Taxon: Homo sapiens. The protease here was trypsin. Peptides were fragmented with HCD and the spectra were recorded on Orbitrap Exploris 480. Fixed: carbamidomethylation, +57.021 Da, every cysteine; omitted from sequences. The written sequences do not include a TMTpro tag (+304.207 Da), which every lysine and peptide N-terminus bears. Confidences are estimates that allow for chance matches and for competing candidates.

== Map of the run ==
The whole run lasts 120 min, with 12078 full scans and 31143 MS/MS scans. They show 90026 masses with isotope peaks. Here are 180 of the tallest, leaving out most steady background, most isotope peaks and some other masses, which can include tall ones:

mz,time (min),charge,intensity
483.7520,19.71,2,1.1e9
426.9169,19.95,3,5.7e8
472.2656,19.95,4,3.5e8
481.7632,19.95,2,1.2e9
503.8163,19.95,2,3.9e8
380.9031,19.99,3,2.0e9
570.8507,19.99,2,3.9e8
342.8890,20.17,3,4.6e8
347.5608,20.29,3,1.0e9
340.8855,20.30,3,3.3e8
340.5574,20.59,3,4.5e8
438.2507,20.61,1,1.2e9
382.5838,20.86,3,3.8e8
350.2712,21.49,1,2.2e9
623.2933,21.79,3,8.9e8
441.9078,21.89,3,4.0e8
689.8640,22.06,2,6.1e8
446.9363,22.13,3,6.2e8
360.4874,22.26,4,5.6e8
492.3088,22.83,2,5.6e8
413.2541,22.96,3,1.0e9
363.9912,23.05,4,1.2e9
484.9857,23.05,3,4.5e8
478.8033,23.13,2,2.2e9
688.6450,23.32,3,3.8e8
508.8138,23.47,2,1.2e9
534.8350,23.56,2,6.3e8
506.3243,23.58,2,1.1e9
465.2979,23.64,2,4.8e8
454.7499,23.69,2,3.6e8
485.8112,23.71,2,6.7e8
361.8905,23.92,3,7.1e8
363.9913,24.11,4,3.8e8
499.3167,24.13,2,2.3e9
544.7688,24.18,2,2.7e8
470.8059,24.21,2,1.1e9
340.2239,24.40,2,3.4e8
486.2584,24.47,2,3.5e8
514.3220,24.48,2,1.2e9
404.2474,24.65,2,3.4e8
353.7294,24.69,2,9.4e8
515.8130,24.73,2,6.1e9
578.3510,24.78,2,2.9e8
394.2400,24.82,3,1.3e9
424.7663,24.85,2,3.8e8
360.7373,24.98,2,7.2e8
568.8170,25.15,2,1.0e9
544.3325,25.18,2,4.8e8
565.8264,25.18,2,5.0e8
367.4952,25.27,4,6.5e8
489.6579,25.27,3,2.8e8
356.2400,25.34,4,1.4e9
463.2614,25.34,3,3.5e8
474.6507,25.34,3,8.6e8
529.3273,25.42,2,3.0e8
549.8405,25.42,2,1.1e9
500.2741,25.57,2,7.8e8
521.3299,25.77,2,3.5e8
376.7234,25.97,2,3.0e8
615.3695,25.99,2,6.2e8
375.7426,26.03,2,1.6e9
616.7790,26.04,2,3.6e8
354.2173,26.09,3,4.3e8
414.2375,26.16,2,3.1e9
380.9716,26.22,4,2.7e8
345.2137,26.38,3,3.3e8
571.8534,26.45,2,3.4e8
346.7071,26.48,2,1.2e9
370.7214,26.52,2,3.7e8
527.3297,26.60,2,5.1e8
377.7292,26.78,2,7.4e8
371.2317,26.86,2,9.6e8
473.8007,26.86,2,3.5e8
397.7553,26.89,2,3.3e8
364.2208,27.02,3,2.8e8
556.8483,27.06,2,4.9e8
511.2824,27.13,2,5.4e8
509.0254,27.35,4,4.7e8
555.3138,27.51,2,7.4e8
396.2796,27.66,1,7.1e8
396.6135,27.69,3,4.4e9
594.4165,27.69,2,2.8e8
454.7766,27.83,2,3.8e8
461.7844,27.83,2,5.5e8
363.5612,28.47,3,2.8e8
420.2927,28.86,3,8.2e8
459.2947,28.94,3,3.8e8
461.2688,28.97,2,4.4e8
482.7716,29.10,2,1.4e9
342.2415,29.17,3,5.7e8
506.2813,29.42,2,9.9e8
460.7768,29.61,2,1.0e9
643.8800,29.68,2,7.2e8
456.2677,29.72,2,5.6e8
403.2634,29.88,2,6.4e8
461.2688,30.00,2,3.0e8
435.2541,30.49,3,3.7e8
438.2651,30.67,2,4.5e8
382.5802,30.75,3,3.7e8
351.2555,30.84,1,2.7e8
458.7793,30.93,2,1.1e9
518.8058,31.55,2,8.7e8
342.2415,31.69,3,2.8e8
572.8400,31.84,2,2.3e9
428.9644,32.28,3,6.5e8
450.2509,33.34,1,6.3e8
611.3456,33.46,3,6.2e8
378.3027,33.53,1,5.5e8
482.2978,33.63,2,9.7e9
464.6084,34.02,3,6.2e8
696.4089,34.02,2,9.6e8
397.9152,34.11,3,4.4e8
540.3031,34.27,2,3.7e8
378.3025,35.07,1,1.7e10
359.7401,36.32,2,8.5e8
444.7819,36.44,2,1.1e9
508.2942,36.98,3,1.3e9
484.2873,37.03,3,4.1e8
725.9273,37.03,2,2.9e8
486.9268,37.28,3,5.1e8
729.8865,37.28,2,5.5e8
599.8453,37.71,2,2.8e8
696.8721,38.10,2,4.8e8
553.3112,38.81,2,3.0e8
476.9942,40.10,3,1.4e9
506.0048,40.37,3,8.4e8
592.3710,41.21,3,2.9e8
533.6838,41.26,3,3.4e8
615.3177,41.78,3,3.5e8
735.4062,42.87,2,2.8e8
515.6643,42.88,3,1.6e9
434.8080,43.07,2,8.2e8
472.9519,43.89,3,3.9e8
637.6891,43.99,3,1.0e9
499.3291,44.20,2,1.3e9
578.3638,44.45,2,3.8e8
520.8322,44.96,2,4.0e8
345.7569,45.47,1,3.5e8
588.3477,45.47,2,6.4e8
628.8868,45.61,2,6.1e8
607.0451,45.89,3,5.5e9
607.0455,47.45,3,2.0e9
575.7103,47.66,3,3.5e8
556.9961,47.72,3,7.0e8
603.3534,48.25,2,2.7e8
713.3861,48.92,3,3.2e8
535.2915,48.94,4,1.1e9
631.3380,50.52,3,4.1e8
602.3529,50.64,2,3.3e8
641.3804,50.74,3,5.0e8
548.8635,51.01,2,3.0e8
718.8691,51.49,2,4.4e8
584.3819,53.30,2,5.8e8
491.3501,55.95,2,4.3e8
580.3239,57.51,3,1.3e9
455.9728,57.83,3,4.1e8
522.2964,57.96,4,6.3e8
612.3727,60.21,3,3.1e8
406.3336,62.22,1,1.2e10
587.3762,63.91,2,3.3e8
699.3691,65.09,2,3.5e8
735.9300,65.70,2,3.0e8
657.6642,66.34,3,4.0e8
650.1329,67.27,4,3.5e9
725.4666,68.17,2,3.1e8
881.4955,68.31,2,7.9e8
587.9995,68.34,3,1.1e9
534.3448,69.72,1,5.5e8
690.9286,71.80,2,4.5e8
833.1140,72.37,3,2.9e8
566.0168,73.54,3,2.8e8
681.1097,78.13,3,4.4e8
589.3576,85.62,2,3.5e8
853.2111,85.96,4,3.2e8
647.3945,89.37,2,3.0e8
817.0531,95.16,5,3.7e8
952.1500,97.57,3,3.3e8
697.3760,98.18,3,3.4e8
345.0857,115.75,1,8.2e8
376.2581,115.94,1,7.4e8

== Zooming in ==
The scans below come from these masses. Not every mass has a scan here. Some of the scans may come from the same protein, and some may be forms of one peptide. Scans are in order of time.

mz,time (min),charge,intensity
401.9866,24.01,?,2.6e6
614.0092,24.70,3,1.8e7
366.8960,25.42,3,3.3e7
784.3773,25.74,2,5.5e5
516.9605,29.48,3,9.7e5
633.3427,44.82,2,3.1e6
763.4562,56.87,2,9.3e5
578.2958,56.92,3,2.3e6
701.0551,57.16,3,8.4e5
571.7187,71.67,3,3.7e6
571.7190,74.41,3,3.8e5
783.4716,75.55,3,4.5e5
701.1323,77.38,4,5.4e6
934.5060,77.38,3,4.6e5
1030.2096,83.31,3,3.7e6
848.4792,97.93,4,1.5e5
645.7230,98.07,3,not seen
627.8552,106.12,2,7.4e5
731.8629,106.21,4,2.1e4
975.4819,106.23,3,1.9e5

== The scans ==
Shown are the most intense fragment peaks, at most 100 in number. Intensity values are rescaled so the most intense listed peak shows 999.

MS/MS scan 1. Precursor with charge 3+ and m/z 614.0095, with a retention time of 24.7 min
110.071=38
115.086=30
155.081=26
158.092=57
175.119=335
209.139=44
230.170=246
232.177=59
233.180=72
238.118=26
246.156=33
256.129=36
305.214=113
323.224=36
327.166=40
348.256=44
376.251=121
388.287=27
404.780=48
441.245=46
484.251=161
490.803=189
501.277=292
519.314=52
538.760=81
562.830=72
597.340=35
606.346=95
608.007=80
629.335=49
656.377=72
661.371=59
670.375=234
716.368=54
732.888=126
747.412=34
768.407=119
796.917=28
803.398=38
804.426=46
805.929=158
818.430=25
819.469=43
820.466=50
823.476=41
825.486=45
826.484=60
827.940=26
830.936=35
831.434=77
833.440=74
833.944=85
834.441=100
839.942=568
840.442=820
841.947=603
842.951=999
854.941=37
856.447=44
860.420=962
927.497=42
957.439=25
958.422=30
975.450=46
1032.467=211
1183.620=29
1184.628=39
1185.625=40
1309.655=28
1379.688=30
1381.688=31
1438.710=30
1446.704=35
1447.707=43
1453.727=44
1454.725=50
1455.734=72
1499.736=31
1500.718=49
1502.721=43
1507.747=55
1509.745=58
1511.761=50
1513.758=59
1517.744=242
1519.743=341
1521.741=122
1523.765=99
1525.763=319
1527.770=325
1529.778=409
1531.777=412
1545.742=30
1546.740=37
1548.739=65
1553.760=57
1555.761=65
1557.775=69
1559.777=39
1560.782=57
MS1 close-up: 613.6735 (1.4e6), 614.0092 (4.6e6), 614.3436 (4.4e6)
Fragment ions:
  175.119 y1+
  246.156 y2+
  501.277 y5+
  629.335 y6+
  716.368 y7+
  803.398 y8+
  860.420 y9+
  975.450 y10+
  1032.467 y11+
  732.888 y12++
  376.251 b1+
  404.780 b2++
  490.803 b4++
  519.314 b5++
  562.830 b6++
  606.346 b7++
  670.375 b8++
  747.412 b10++
  158.092 y1-NH3+
  484.251 y5-NH3+
  957.439 y10-H2O+
  958.422 y10-NH3+
  597.340 b7-H2O++
  661.371 b8-H2O++
  348.256 a1+
  608.007 parent-H2O+++
  238.118 PGT-H2O internal
  256.129 PGT internal
  327.166 PGTA internal
  305.214 whole tag
Putative peptide: AKGN(+0.98)GSSQPGTAR
Assignment confidence: 99%
Source protein: Ras-related protein Rab-21 (RAB21, Q9UL25)

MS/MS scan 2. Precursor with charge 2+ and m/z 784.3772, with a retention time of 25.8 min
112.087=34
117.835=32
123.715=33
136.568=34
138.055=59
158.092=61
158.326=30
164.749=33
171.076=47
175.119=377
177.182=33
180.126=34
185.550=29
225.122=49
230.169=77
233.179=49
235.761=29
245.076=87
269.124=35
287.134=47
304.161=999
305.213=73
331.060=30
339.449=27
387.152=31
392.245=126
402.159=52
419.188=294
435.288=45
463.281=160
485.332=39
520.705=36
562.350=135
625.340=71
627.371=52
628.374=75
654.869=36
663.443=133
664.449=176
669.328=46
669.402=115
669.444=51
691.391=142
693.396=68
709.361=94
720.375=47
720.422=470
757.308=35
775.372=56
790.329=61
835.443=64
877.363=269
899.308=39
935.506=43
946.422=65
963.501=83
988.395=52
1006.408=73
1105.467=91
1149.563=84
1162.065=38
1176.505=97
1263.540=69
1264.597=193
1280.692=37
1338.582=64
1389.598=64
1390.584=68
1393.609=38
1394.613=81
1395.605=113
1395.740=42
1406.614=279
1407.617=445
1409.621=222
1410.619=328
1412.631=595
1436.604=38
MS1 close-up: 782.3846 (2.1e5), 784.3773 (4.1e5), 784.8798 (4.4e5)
Fragment ions:
  175.119 y1+
  304.161 y2+
  419.188 y3+
  790.329 y7+
  877.363 y8+
  1006.408 y9+
  1105.467 y10+
  1176.505 y11+
  392.245 b1+
  463.281 b2+
  562.350 b3+
  691.391 b4+
  835.443 b6+
  963.501 b7+
  1149.563 b9+
  1264.597 b10+
  158.092 y1-NH3+
  287.134 y2-NH3+
  402.159 y3-NH3+
  387.152 y7-NH3++
  988.395 y9-H2O+
  435.288 a2+
  935.506 a7+
  775.372 parent-H2O++
  245.076 DE internal
  112.087 Imm-R-NH3
  305.213 whole tag
Putative peptide: SAVESGQADDER
Assignment confidence: 99%
Source protein: Immunoglobulin-binding protein 1 (IGBP1, P78318)

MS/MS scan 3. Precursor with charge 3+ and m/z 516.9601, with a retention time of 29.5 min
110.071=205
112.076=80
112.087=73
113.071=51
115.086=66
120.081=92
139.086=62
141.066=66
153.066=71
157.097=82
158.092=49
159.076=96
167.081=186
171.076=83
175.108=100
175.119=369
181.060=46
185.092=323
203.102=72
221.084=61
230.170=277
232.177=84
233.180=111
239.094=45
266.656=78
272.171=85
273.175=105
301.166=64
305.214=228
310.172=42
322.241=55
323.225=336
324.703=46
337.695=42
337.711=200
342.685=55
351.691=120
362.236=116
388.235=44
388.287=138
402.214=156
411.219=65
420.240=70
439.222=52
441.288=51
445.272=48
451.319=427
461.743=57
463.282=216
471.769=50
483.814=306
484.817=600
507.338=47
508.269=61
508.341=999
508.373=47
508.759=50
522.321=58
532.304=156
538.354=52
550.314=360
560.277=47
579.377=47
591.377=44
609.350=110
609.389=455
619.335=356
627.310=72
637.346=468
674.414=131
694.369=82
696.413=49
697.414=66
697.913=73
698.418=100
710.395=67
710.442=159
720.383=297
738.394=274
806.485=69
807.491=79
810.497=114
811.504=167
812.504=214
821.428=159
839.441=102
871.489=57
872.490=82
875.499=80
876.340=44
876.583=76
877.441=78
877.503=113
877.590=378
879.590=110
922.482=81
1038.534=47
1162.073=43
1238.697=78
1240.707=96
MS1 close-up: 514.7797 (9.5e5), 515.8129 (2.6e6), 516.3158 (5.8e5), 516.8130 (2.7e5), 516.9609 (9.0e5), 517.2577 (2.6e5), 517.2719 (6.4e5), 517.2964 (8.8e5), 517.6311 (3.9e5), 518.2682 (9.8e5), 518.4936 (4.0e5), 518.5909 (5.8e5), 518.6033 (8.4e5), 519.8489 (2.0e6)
Fragment ions:
  451.319 y1+
  508.341 y2+
  609.389 y3+
  710.442 y4+
  362.236 b1+
  463.282 b2+
  550.314 b3+
  637.346 b4+
  738.394 b5+
  839.441 b6+
  591.377 y3-H2O+
  445.272 b2-H2O+
  532.304 b3-H2O+
  619.335 b4-H2O+
  720.383 b5-H2O+
  821.428 b6-H2O+
  922.482 b7-H2O+
  522.321 a3+
  609.350 a4+
  710.395 a5+
  305.214 whole tag
Putative peptide: GTSSTTTTGK
Assignment confidence: 99%
Source protein: Plasminogen (PLG, P00747)

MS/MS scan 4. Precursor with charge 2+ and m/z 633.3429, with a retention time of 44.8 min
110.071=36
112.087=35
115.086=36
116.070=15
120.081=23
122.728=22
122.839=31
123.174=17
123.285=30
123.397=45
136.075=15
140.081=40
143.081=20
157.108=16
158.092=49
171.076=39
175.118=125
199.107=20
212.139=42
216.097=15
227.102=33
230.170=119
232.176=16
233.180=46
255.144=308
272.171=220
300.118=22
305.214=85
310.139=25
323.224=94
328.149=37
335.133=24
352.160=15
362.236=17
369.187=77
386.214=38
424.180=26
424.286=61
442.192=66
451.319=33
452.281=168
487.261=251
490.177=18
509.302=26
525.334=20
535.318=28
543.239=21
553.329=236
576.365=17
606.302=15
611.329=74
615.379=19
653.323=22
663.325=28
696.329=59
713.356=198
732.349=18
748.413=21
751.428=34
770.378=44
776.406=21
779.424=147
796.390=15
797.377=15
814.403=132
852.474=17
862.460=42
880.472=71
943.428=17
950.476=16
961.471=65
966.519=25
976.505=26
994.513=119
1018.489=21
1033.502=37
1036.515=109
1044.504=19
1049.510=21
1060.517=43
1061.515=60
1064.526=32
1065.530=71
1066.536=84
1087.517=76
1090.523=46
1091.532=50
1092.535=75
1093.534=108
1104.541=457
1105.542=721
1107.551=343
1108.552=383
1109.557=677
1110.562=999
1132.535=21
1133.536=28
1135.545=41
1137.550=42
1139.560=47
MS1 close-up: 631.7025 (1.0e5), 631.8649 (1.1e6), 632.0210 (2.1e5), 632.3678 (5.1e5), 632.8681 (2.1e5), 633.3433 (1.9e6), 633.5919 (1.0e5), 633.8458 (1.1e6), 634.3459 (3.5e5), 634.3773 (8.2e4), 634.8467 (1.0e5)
Fragment ions:
  175.118 y1+
  272.171 y2+
  386.214 y3+
  487.261 y4+
  713.356 y6+
  814.403 y7+
  452.281 b1+
  553.329 b2+
  779.424 b4+
  880.472 b5+
  994.513 b6+
  157.108 y1-H2O+
  158.092 y1-NH3+
  255.144 y2-NH3+
  369.187 y3-NH3+
  696.329 y6-NH3+
  796.390 y7-H2O+
  797.377 y7-NH3+
  535.318 b2-H2O+
  862.460 b5-H2O+
  976.505 b6-H2O+
  424.286 a1+
  525.334 a2+
  751.428 a4+
  852.474 a5+
  966.519 a6+
  310.139 TPE-H2O internal
  328.149 TPE internal
  442.192 PETN internal
  112.087 Imm-R-NH3
  120.081 Imm-F
  305.214 whole tag
Putative peptide: FTPETNPR
Assignment confidence: 99%
Source protein: Plasminogen (PLG, P00747)

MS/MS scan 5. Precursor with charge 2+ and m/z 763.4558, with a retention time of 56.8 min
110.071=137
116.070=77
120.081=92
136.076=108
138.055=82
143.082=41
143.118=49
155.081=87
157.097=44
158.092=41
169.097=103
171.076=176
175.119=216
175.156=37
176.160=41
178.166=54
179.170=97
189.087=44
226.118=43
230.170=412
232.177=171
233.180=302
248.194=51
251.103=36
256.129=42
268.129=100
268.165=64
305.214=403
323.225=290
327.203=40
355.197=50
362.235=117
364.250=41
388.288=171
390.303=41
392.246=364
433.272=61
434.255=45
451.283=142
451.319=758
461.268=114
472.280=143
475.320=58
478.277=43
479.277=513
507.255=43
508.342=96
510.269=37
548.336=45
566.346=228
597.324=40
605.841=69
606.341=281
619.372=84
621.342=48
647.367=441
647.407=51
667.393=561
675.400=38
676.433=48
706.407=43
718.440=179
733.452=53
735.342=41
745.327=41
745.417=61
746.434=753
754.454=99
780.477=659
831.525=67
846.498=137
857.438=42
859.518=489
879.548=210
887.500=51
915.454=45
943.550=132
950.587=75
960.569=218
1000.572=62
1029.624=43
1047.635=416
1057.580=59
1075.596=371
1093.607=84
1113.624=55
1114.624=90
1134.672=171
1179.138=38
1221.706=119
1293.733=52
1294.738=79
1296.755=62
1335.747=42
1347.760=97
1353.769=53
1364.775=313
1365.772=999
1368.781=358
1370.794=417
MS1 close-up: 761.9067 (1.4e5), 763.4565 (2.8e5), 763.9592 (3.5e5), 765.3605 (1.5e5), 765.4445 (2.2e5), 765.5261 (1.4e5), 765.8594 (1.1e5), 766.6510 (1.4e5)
Fragment ions:
  451.319 y1+
  566.346 y2+
  667.393 y3+
  780.477 y4+
  879.548 y5+
  950.587 y6+
  1047.635 y7+
  1134.672 y8+
  392.246 b1+
  479.277 b2+
  647.367 b4+
  746.434 b5+
  859.518 b6+
  960.569 b7+
  1075.596 b8+
  1029.624 y7-H2O+
  461.268 b2-H2O+
  1057.580 b8-H2O+
  364.250 a1+
  451.283 a2+
  548.336 a3+
  619.372 a4+
  718.440 a5+
  831.525 a6+
  754.454 parent-H2O++
  169.097 PA internal
  256.129 SPA internal
  268.165 PAV internal
  355.197 SPAV internal
  597.324 PAVITD internal
  305.214 whole tag
Putative peptide: SSPAVITDK
Assignment confidence: 99%
Source protein: Plasminogen (PLG, P00747)

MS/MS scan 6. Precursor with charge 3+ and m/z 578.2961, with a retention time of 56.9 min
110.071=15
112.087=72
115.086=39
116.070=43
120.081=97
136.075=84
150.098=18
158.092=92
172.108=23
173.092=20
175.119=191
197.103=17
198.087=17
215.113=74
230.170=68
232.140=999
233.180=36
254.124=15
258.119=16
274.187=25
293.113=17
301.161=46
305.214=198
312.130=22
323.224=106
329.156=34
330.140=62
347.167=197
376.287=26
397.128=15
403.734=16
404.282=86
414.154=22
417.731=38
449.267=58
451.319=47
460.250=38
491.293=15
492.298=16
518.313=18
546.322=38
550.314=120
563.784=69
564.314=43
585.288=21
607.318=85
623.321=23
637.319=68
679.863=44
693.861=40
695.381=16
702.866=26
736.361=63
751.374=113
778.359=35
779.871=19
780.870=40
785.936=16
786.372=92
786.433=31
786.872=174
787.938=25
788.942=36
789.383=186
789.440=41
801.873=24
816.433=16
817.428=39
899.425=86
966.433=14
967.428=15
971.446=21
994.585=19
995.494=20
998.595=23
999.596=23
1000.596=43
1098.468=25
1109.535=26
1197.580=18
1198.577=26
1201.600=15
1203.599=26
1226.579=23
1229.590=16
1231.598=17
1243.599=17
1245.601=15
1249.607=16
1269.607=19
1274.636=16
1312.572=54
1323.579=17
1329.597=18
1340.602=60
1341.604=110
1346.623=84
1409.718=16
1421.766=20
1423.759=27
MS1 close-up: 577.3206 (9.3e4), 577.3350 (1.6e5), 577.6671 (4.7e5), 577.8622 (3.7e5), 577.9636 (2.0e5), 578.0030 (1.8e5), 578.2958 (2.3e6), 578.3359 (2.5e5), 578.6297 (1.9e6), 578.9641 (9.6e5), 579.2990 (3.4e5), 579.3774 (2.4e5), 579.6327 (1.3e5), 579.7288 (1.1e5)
Fragment ions:
  175.119 y1+
  232.140 y2+
  347.167 y3+
  460.250 y4+
  607.318 y5+
  736.361 y6+
  899.425 y7+
  585.288 y9++
  1329.597 y10+
  404.282 b1+
  564.314 b2+
  417.731 b4++
  563.784 b6++
  637.319 b7++
  693.861 b8++
  751.374 b9++
  158.092 y1-NH3+
  215.113 y2-NH3+
  329.156 y3-H2O+
  330.140 y3-NH3+
  1312.572 y10-NH3+
  817.428 b4-NH3+
  1109.535 b6-NH3+
  376.287 a1+
  293.113 YE internal
  112.087 Imm-R-NH3
  120.081 Imm-F
  136.075 Imm-Y
  305.214 whole tag
Putative peptide: VCNRYEFLN(+0.98)GR
Assignment confidence: 99%
Source protein: Plasminogen (PLG, P00747)

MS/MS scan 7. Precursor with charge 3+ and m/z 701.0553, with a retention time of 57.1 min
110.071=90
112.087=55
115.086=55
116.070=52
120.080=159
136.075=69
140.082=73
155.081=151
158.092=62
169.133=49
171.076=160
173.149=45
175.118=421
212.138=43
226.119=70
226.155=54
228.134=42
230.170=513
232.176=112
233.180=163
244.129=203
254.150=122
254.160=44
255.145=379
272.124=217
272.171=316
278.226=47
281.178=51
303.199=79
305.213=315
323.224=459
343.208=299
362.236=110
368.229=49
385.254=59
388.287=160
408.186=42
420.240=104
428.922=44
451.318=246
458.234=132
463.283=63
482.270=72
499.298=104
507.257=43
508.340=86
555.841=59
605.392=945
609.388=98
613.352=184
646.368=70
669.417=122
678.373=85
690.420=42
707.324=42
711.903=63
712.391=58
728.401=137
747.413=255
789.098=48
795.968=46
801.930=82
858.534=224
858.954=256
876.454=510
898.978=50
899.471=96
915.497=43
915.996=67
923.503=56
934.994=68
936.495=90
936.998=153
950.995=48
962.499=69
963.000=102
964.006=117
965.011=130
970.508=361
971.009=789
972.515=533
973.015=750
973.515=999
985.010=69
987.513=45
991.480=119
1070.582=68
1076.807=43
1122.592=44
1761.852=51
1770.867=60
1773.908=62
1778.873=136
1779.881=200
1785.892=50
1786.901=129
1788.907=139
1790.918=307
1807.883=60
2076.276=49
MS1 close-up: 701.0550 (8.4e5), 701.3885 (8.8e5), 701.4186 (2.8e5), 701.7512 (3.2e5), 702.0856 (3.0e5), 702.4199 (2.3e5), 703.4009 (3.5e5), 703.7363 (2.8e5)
Fragment ions:
  175.118 y1+
  272.171 y2+
  385.254 y3+
  499.298 y4+
  646.368 y5+
  747.413 y6+
  876.454 y7+
  991.480 y8+
  712.391 y9++
  362.236 b1+
  463.283 b2+
  678.373 b4+
  555.841 b5++
  613.352 b6++
  728.401 b8++
  801.930 b9++
  858.954 b10++
  915.497 b11++
  158.092 y1-NH3+
  254.160 y2-H2O+
  255.145 y2-NH3+
  368.229 y3-NH3+
  482.270 y4-NH3+
  112.087 Imm-R-NH3
  120.080 Imm-F
  305.213 whole tag
  915.996 b11++ iso1
Putative peptide: GTSQKDETFNLPR
Assignment confidence: 99%
Source protein: Guanylate-binding protein 1 (GBP1, P32455)

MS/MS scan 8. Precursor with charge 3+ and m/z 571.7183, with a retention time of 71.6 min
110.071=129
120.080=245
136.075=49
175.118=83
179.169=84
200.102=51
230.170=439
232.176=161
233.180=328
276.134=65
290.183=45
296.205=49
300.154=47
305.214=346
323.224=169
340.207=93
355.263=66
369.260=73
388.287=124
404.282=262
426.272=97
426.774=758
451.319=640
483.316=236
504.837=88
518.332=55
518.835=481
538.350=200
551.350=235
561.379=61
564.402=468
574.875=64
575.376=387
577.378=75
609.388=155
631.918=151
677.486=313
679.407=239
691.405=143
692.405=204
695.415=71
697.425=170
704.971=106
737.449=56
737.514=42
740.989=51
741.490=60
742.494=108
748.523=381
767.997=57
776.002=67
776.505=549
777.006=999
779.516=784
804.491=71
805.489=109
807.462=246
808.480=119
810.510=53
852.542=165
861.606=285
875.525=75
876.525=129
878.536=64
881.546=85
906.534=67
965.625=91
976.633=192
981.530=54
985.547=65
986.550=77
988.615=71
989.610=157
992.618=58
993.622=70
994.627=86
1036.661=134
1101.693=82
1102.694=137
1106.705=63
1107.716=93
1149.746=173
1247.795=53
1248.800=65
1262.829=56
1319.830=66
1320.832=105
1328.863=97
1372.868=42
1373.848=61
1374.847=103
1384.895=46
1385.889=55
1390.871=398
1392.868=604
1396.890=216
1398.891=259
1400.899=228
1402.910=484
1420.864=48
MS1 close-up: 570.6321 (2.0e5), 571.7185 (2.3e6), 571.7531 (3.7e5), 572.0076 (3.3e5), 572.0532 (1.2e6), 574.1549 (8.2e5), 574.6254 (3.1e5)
Fragment ions:
  451.319 y1+
  564.402 y2+
  677.486 y3+
  748.523 y4+
  861.606 y5+
  976.633 y6+
  737.514 b1+
  369.260 b1++
  852.542 b2+
  426.774 b2++
  965.625 b3+
  483.316 b3++
  1036.661 b4+
  518.835 b4++
  1149.746 b5+
  575.376 b5++
  1262.829 b6+
  631.918 b6++
  300.154 DIA internal
  305.214 whole tag
Putative peptide: KDIALLK
Assignment confidence: 98%
Source protein: Plasminogen (PLG, P00747) (or a close relative)

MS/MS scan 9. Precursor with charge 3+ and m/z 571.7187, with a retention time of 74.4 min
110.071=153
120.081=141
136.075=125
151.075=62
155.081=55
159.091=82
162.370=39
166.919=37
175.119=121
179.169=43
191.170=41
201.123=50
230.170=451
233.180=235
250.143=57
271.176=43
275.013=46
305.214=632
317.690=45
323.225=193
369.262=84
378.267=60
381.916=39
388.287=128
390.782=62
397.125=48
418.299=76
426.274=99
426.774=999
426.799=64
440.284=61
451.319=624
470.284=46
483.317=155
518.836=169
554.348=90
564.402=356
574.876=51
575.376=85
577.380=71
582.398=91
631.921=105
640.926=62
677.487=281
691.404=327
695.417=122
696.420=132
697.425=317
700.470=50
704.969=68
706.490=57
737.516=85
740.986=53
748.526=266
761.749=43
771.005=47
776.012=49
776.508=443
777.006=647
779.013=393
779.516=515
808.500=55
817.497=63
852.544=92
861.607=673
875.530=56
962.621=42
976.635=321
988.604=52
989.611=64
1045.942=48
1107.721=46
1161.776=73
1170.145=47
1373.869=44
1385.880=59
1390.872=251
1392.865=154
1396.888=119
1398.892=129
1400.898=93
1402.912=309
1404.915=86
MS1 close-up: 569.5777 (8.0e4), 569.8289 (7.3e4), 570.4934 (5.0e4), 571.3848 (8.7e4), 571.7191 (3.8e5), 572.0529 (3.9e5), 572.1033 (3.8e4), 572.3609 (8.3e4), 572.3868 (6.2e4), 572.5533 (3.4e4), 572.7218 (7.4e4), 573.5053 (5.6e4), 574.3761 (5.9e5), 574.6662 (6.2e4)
The same precursor as scan 8, but 3 min later. The peaks in common include scan 8's b5++, b6++, y1+, y2+, y3+, y4+, y5+ and y6+.
Fragment ions:
  451.319 y1+
  564.402 y2+
  677.487 y3+
  748.526 y4+
  861.607 y5+
  976.635 y6+
  737.516 b1+
  369.262 b1++
  852.544 b2+
  426.774 b2++
  483.317 b3++
  518.836 b4++
  575.376 b5++
  631.921 b6++
  305.214 whole tag
Putative peptide: KDIALLK
Assignment confidence: 98%
Source protein: Plasminogen (PLG, P00747) (or a close relative)

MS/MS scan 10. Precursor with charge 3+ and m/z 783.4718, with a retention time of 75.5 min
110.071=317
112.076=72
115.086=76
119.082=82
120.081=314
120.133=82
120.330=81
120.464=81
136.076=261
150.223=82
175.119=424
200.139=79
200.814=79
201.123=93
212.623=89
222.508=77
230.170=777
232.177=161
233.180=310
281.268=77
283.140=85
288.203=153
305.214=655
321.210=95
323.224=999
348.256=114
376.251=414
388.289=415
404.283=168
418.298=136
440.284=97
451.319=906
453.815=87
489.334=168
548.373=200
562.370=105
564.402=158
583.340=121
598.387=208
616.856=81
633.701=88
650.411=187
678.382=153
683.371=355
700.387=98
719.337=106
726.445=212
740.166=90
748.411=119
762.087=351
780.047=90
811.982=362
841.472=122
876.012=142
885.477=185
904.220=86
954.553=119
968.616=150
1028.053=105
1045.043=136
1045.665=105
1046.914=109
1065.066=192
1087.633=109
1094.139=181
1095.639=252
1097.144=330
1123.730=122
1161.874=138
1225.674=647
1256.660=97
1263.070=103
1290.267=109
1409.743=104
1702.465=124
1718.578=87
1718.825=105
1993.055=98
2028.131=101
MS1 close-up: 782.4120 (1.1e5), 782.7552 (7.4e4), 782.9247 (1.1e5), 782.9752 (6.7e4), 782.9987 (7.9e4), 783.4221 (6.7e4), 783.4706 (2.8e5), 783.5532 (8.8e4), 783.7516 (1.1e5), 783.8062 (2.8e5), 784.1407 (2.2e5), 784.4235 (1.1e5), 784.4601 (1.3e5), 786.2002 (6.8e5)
Fragment ions:
  451.319 y1+
  598.387 y2+
  726.445 y3+
  841.472 y4+
  954.553 y5+
  1225.674 y8+
  376.251 b1+
  489.334 b2+
  1123.730 b5+
  562.370 b5++
  811.982 b10++
  876.012 b11++
  348.256 a1+
  120.081 Imm-F
  305.214 whole tag
Putative peptide: ALTTKPSSLDQFK
Assignment confidence: 99%
Source protein: Engulfment and cell motility protein 1 (ELMO1, Q92556)

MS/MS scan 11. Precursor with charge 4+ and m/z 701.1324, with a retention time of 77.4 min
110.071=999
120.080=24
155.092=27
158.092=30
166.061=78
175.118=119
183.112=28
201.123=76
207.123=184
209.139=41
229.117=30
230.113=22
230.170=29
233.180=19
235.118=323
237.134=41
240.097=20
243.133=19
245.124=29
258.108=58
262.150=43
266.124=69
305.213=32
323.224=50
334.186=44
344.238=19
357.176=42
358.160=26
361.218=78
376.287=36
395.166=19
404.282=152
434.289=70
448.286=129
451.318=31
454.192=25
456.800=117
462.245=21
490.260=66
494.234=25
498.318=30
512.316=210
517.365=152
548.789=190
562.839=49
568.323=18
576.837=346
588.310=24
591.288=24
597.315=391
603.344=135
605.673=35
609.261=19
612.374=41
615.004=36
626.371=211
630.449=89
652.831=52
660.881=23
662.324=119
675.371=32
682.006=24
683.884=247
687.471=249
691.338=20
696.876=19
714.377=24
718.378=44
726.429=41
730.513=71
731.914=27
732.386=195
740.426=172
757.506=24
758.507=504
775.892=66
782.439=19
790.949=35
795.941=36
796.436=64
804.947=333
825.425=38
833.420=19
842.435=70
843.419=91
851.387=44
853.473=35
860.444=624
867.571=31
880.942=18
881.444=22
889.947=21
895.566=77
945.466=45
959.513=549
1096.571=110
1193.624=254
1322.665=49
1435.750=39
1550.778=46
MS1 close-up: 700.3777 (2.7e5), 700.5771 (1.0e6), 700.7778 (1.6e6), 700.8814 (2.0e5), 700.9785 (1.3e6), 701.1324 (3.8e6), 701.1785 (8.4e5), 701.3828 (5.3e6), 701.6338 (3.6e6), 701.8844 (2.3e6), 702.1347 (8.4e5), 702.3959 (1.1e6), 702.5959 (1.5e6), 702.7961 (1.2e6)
Fragment ions:
  175.118 y1+
  262.150 y2+
  361.218 y3+
  490.260 y4+
  603.344 y5+
  732.386 y6+
  860.444 y7+
  959.513 y8+
  1096.571 y9+
  548.789 y9++
  1193.624 y10+
  597.315 y10++
  1322.665 y11+
  1435.750 y12+
  718.378 y12++
  1550.778 y13+
  775.892 y13++
  825.425 y14++
  889.947 y15++
  682.006 y17+++
  404.282 b1+
  517.365 b2+
  630.449 b3+
  687.471 b4+
  758.507 b5+
  895.566 b6+
  448.286 b6++
  512.316 b7++
  576.837 b8++
  626.371 b9++
  683.884 b10++
  740.426 b11++
  804.947 b12++
  853.473 b13++
  615.004 b14+++
  158.092 y1-NH3+
  245.124 y2-NH3+
  714.377 y6-H2O+
  842.435 y7-H2O+
  843.419 y7-NH3+
  588.310 y10-H2O++
  652.831 y11-H2O++
  880.942 y15-H2O++
  945.466 y16-NH3++
  568.323 b8-NH3++
  675.371 b10-NH3++
  731.914 b11-NH3++
  795.941 b12-H2O++
  796.436 b12-NH3++
  376.287 a1+
  730.513 a5+
  867.571 a6+
  696.876 parent-NH3++++
  201.123 EV-CO internal
  207.123 PH-CO internal
  209.139 HV-CO internal
  229.117 EV internal
  230.113 QE-CO internal
  235.118 PH internal
  237.134 HV internal
  240.097 QE-H2O internal
  243.133 LE internal
  258.108 QE internal
  266.124 HQ internal
  334.186 PHV internal
  357.176 QEV internal
  358.160 N(+0.98)LE internal
  395.166 HQE internal
  462.245 PHVQ internal
  494.234 HQEV internal
  591.288 PHVQE internal
  110.071 Imm-H
  305.213 whole tag
  881.444 y15-H2O++ iso1
Putative peptide: VILGAHQEVN(+0.98)LEPHVQEIEVSR
Assignment confidence: 99%
Source protein: Plasminogen (PLG, P00747)

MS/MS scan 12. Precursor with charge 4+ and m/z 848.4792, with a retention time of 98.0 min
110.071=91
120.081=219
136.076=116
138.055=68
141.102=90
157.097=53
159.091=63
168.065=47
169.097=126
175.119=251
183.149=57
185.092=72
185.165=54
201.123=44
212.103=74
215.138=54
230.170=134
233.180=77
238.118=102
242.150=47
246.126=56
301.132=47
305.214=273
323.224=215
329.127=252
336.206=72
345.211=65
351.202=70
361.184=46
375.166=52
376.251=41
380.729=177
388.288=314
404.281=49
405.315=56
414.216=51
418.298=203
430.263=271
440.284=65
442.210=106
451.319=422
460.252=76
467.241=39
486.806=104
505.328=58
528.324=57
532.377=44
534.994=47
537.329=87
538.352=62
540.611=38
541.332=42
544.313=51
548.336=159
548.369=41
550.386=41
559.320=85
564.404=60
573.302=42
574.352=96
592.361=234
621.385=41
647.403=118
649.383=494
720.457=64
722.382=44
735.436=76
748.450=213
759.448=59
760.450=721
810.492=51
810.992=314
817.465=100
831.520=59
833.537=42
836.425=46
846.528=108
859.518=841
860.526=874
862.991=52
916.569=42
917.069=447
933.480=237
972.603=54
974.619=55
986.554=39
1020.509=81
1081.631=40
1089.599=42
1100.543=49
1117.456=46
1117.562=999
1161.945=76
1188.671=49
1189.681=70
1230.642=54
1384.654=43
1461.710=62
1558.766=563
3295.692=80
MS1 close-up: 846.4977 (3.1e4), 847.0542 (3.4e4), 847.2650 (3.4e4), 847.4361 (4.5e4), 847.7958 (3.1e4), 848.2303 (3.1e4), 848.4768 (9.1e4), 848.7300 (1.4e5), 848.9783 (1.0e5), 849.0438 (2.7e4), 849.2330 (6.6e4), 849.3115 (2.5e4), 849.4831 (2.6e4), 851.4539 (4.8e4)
Fragment ions:
  175.119 y1+
  361.184 y3+
  460.252 y4+
  559.320 y5+
  722.382 y6+
  836.425 y7+
  933.480 y8+
  467.241 y8++
  1020.509 y9+
  1117.562 y10+
  1230.642 y11+
  1461.710 y13+
  1558.766 y14+
  418.298 b1+
  505.328 b2+
  592.361 b3+
  760.450 b5+
  859.518 b6+
  972.603 b7+
  1188.671 b9+
  810.992 b10++
  860.526 b11++
  917.069 b12++
  1100.543 y10-NH3+
  574.352 b3-H2O+
  831.520 a6+
  141.102 PA-CO internal
  157.097 SP-CO internal
  169.097 PA internal
  185.092 SP internal
  212.103 PN internal
  215.138 IT internal
  329.127 PAC internal
  375.166 PNY internal
  442.210 IPAC internal
  532.377 KV internal
  548.336 DK internal
  573.302 PNYVV internal
  647.403 DKV internal
  649.383 TDK internal
  748.450 TDKV internal
  136.076 Imm-Y
  305.214 whole tag
  1189.681 b9+ iso1
Putative peptide: LSSPAVITDKVIPACLPSPNYVVADR
Assignment confidence: 99%
Source protein: Plasminogen (PLG, P00747)

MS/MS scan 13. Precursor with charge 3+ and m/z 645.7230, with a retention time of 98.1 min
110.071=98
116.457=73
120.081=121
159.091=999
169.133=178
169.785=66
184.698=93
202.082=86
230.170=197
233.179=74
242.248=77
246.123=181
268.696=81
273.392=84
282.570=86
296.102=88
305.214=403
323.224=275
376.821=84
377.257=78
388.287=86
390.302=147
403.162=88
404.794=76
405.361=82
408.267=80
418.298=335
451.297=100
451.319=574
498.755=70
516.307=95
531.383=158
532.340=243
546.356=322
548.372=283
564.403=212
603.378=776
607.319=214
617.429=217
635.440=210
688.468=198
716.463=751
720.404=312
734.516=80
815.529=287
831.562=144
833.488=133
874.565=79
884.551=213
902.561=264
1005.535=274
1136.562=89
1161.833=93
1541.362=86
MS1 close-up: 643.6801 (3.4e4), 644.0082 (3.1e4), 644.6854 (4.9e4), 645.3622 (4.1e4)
Fragment ions:
  451.319 y1+
  564.403 y2+
  635.440 y3+
  831.562 y5+
  607.319 b3+
  720.404 b4+
  833.488 b5+
  1005.535 b7+
  617.429 y3-H2O+
  305.214 whole tag
Putative peptide: AACLLDGVPVALK
Assignment confidence: 99%
Source protein: Serine/threonine-protein kinase Nek7 (NEK7, Q8TDX7)

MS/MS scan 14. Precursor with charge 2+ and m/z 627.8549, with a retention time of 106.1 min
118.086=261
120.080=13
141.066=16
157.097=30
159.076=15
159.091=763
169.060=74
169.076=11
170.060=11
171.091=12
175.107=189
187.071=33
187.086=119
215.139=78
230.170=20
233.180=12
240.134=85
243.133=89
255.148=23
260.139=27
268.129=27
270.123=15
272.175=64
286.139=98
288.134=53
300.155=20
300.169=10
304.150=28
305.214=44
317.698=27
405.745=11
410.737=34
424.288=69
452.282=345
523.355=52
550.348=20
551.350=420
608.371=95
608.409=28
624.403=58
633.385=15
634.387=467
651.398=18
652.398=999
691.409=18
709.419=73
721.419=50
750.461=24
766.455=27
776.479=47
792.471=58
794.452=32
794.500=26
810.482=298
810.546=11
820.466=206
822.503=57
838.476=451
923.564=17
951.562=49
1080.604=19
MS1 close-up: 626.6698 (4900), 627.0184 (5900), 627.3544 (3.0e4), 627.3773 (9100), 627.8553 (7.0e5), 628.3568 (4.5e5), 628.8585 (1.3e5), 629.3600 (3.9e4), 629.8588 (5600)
Fragment ions:
  118.086 y1+
  175.107 y2+
  304.150 y3+
  452.282 b1+
  551.350 b2+
  652.398 b3+
  838.476 b4+
  951.562 b5+
  1080.604 b6+
  157.097 y2-H2O+
  286.139 y3-H2O+
  634.387 b3-H2O+
  820.466 b4-H2O+
  424.288 a1+
  523.355 a2+
  624.403 a3+
  810.482 a4+
  923.564 a5+
  159.076 EG-CO internal
  169.060 EG-H2O internal
  187.071 EG internal
  215.139 IE-CO internal
  243.133 IE internal
  260.139 TW-CO internal
  270.123 TW-H2O internal
  272.175 WI-CO internal
  288.134 TW internal
  300.155 IEG internal
  300.169 WI internal
  120.080 Imm-F
  159.091 Imm-W
  305.214 whole tag
Putative peptide: FVTWIEGV
Assignment confidence: 99%
Source protein: Plasminogen (PLG, P00747)

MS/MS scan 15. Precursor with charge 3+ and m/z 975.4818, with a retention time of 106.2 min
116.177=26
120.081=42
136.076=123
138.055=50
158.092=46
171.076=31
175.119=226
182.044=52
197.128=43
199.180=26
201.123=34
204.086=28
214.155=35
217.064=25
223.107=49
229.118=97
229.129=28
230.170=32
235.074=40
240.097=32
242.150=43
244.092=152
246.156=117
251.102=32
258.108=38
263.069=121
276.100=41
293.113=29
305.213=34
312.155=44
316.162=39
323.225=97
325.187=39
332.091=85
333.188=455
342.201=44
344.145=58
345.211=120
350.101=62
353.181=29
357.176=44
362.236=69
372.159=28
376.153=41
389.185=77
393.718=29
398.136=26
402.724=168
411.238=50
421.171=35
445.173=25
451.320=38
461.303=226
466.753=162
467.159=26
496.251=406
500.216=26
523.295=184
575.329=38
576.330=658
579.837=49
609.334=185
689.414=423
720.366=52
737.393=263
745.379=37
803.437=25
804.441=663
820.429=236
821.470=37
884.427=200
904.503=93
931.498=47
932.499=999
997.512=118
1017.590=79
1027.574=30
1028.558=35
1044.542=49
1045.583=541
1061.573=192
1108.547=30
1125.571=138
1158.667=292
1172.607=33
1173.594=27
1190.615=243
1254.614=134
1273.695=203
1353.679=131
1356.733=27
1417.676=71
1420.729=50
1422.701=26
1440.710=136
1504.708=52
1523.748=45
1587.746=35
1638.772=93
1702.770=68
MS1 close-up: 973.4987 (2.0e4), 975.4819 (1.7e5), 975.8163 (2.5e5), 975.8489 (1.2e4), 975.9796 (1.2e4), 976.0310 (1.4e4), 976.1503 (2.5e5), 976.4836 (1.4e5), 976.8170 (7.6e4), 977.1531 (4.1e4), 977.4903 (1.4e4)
Fragment ions:
  175.119 y1+
  246.156 y2+
  333.188 y3+
  496.251 y4+
  609.334 y5+
  737.393 y6+
  884.427 y7+
  997.512 y8+
  1125.571 y9+
  1254.614 y10+
  1417.676 y11+
  1504.708 y12+
  362.236 b1+
  461.303 b2+
  576.330 b3+
  689.414 b4+
  804.441 b5+
  932.499 b6+
  1045.583 b7+
  1158.667 b8+
  1273.695 b9+
  1420.729 b10+
  158.092 y1-NH3+
  229.129 y2-NH3+
  316.162 y3-NH3+
  720.366 y6-NH3+
  820.429 y7-CH4SO+
  1061.573 y9-CH4SO+
  1108.547 y9-NH3+
  1190.615 y10-CH4SO+
  1353.679 y11-CH4SO+
  1440.710 y12-CH4SO+
  1587.746 y13-CH4SO+
  1702.770 y14-CH4SO+
  1027.574 b7-H2O+
  1028.558 b7-NH3+
  1356.733 b10-CH4SO+
  904.503 a6+
  1017.590 a7+
  201.123 DL-CO internal
  214.155 QL-CO internal
  217.064 M(+15.99)S-H2O internal
  223.107 SY-CO internal
  229.118 DL internal
  235.074 M(+15.99)S internal
  240.097 EQ-H2O internal
  242.150 QL internal
  244.092 DQ internal
  251.102 SY internal
  258.108 EQ internal
  263.069 DM(+15.99) internal
  276.100 M(+15.99)Q internal
  293.113 YE internal
  332.091 DM(+15.99)S-H2O internal
  342.201 LLD internal
  344.145 DLD internal
  350.101 DM(+15.99)S internal
  357.176 LDQ internal
  376.153 LDM(+15.99) internal
  389.185 QLM(+15.99) internal
  398.136 M(+15.99)SY internal
  421.171 YEQ internal
  136.076 Imm-Y
  305.213 whole tag
Putative peptide: GVDLDQLLDM(+15.99)SYEQLM(+15.99)QLYSAR
Assignment confidence: 99%
Source protein: Small ribosomal subunit protein uS19 (RPS15, P62841)

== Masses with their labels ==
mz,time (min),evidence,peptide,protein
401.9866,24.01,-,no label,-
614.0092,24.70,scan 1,AKGN(+0.98)GSSQPGTAR,RAB21
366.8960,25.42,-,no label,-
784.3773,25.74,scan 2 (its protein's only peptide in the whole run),SAVESGQADDER,IGBP1 (rests on one peptide)
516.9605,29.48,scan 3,GTSSTTTTGK,PLG
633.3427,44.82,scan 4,FTPETNPR,PLG
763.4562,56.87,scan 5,SSPAVITDK,PLG
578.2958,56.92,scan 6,VCNRYEFLN(+0.98)GR,PLG
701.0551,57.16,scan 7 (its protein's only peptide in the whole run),GTSQKDETFNLPR,GBP1 (rests on one peptide)
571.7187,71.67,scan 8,KDIALLK,PLG (or a close relative)
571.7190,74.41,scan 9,KDIALLK,PLG (or a close relative)
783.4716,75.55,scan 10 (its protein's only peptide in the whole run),ALTTKPSSLDQFK,ELMO1 (rests on one peptide)
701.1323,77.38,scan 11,VILGAHQEVN(+0.98)LEPHVQEIEVSR,PLG
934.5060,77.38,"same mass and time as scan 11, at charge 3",VILGAHQEVN(+0.98)LEPHVQEIEVSR,PLG
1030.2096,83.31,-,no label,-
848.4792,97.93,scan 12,LSSPAVITDKVIPACLPSPNYVVADR,PLG
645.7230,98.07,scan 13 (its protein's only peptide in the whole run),AACLLDGVPVALK,NEK7 (rests on one peptide)
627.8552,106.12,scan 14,FVTWIEGV,PLG
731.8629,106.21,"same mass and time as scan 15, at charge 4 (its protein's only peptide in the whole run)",GVDLDQLLDM(+15.99)SYEQLM(+15.99)QLYSAR,RPS15 (rests on one peptide)
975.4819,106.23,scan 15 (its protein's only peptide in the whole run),GVDLDQLLDM(+15.99)SYEQLM(+15.99)QLYSAR,RPS15 (rests on one peptide)

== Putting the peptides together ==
- Scans 3, 4, 5, 6, 8, 9, 11, 12 and 14: 8 peptides of Plasminogen (PLG, P00747). These scans cover residues 387-396, 516-523, 635-656, 664-696, 728-738 and 799-806 of its 810 residues. 1 of the peptides could also come from a close relative.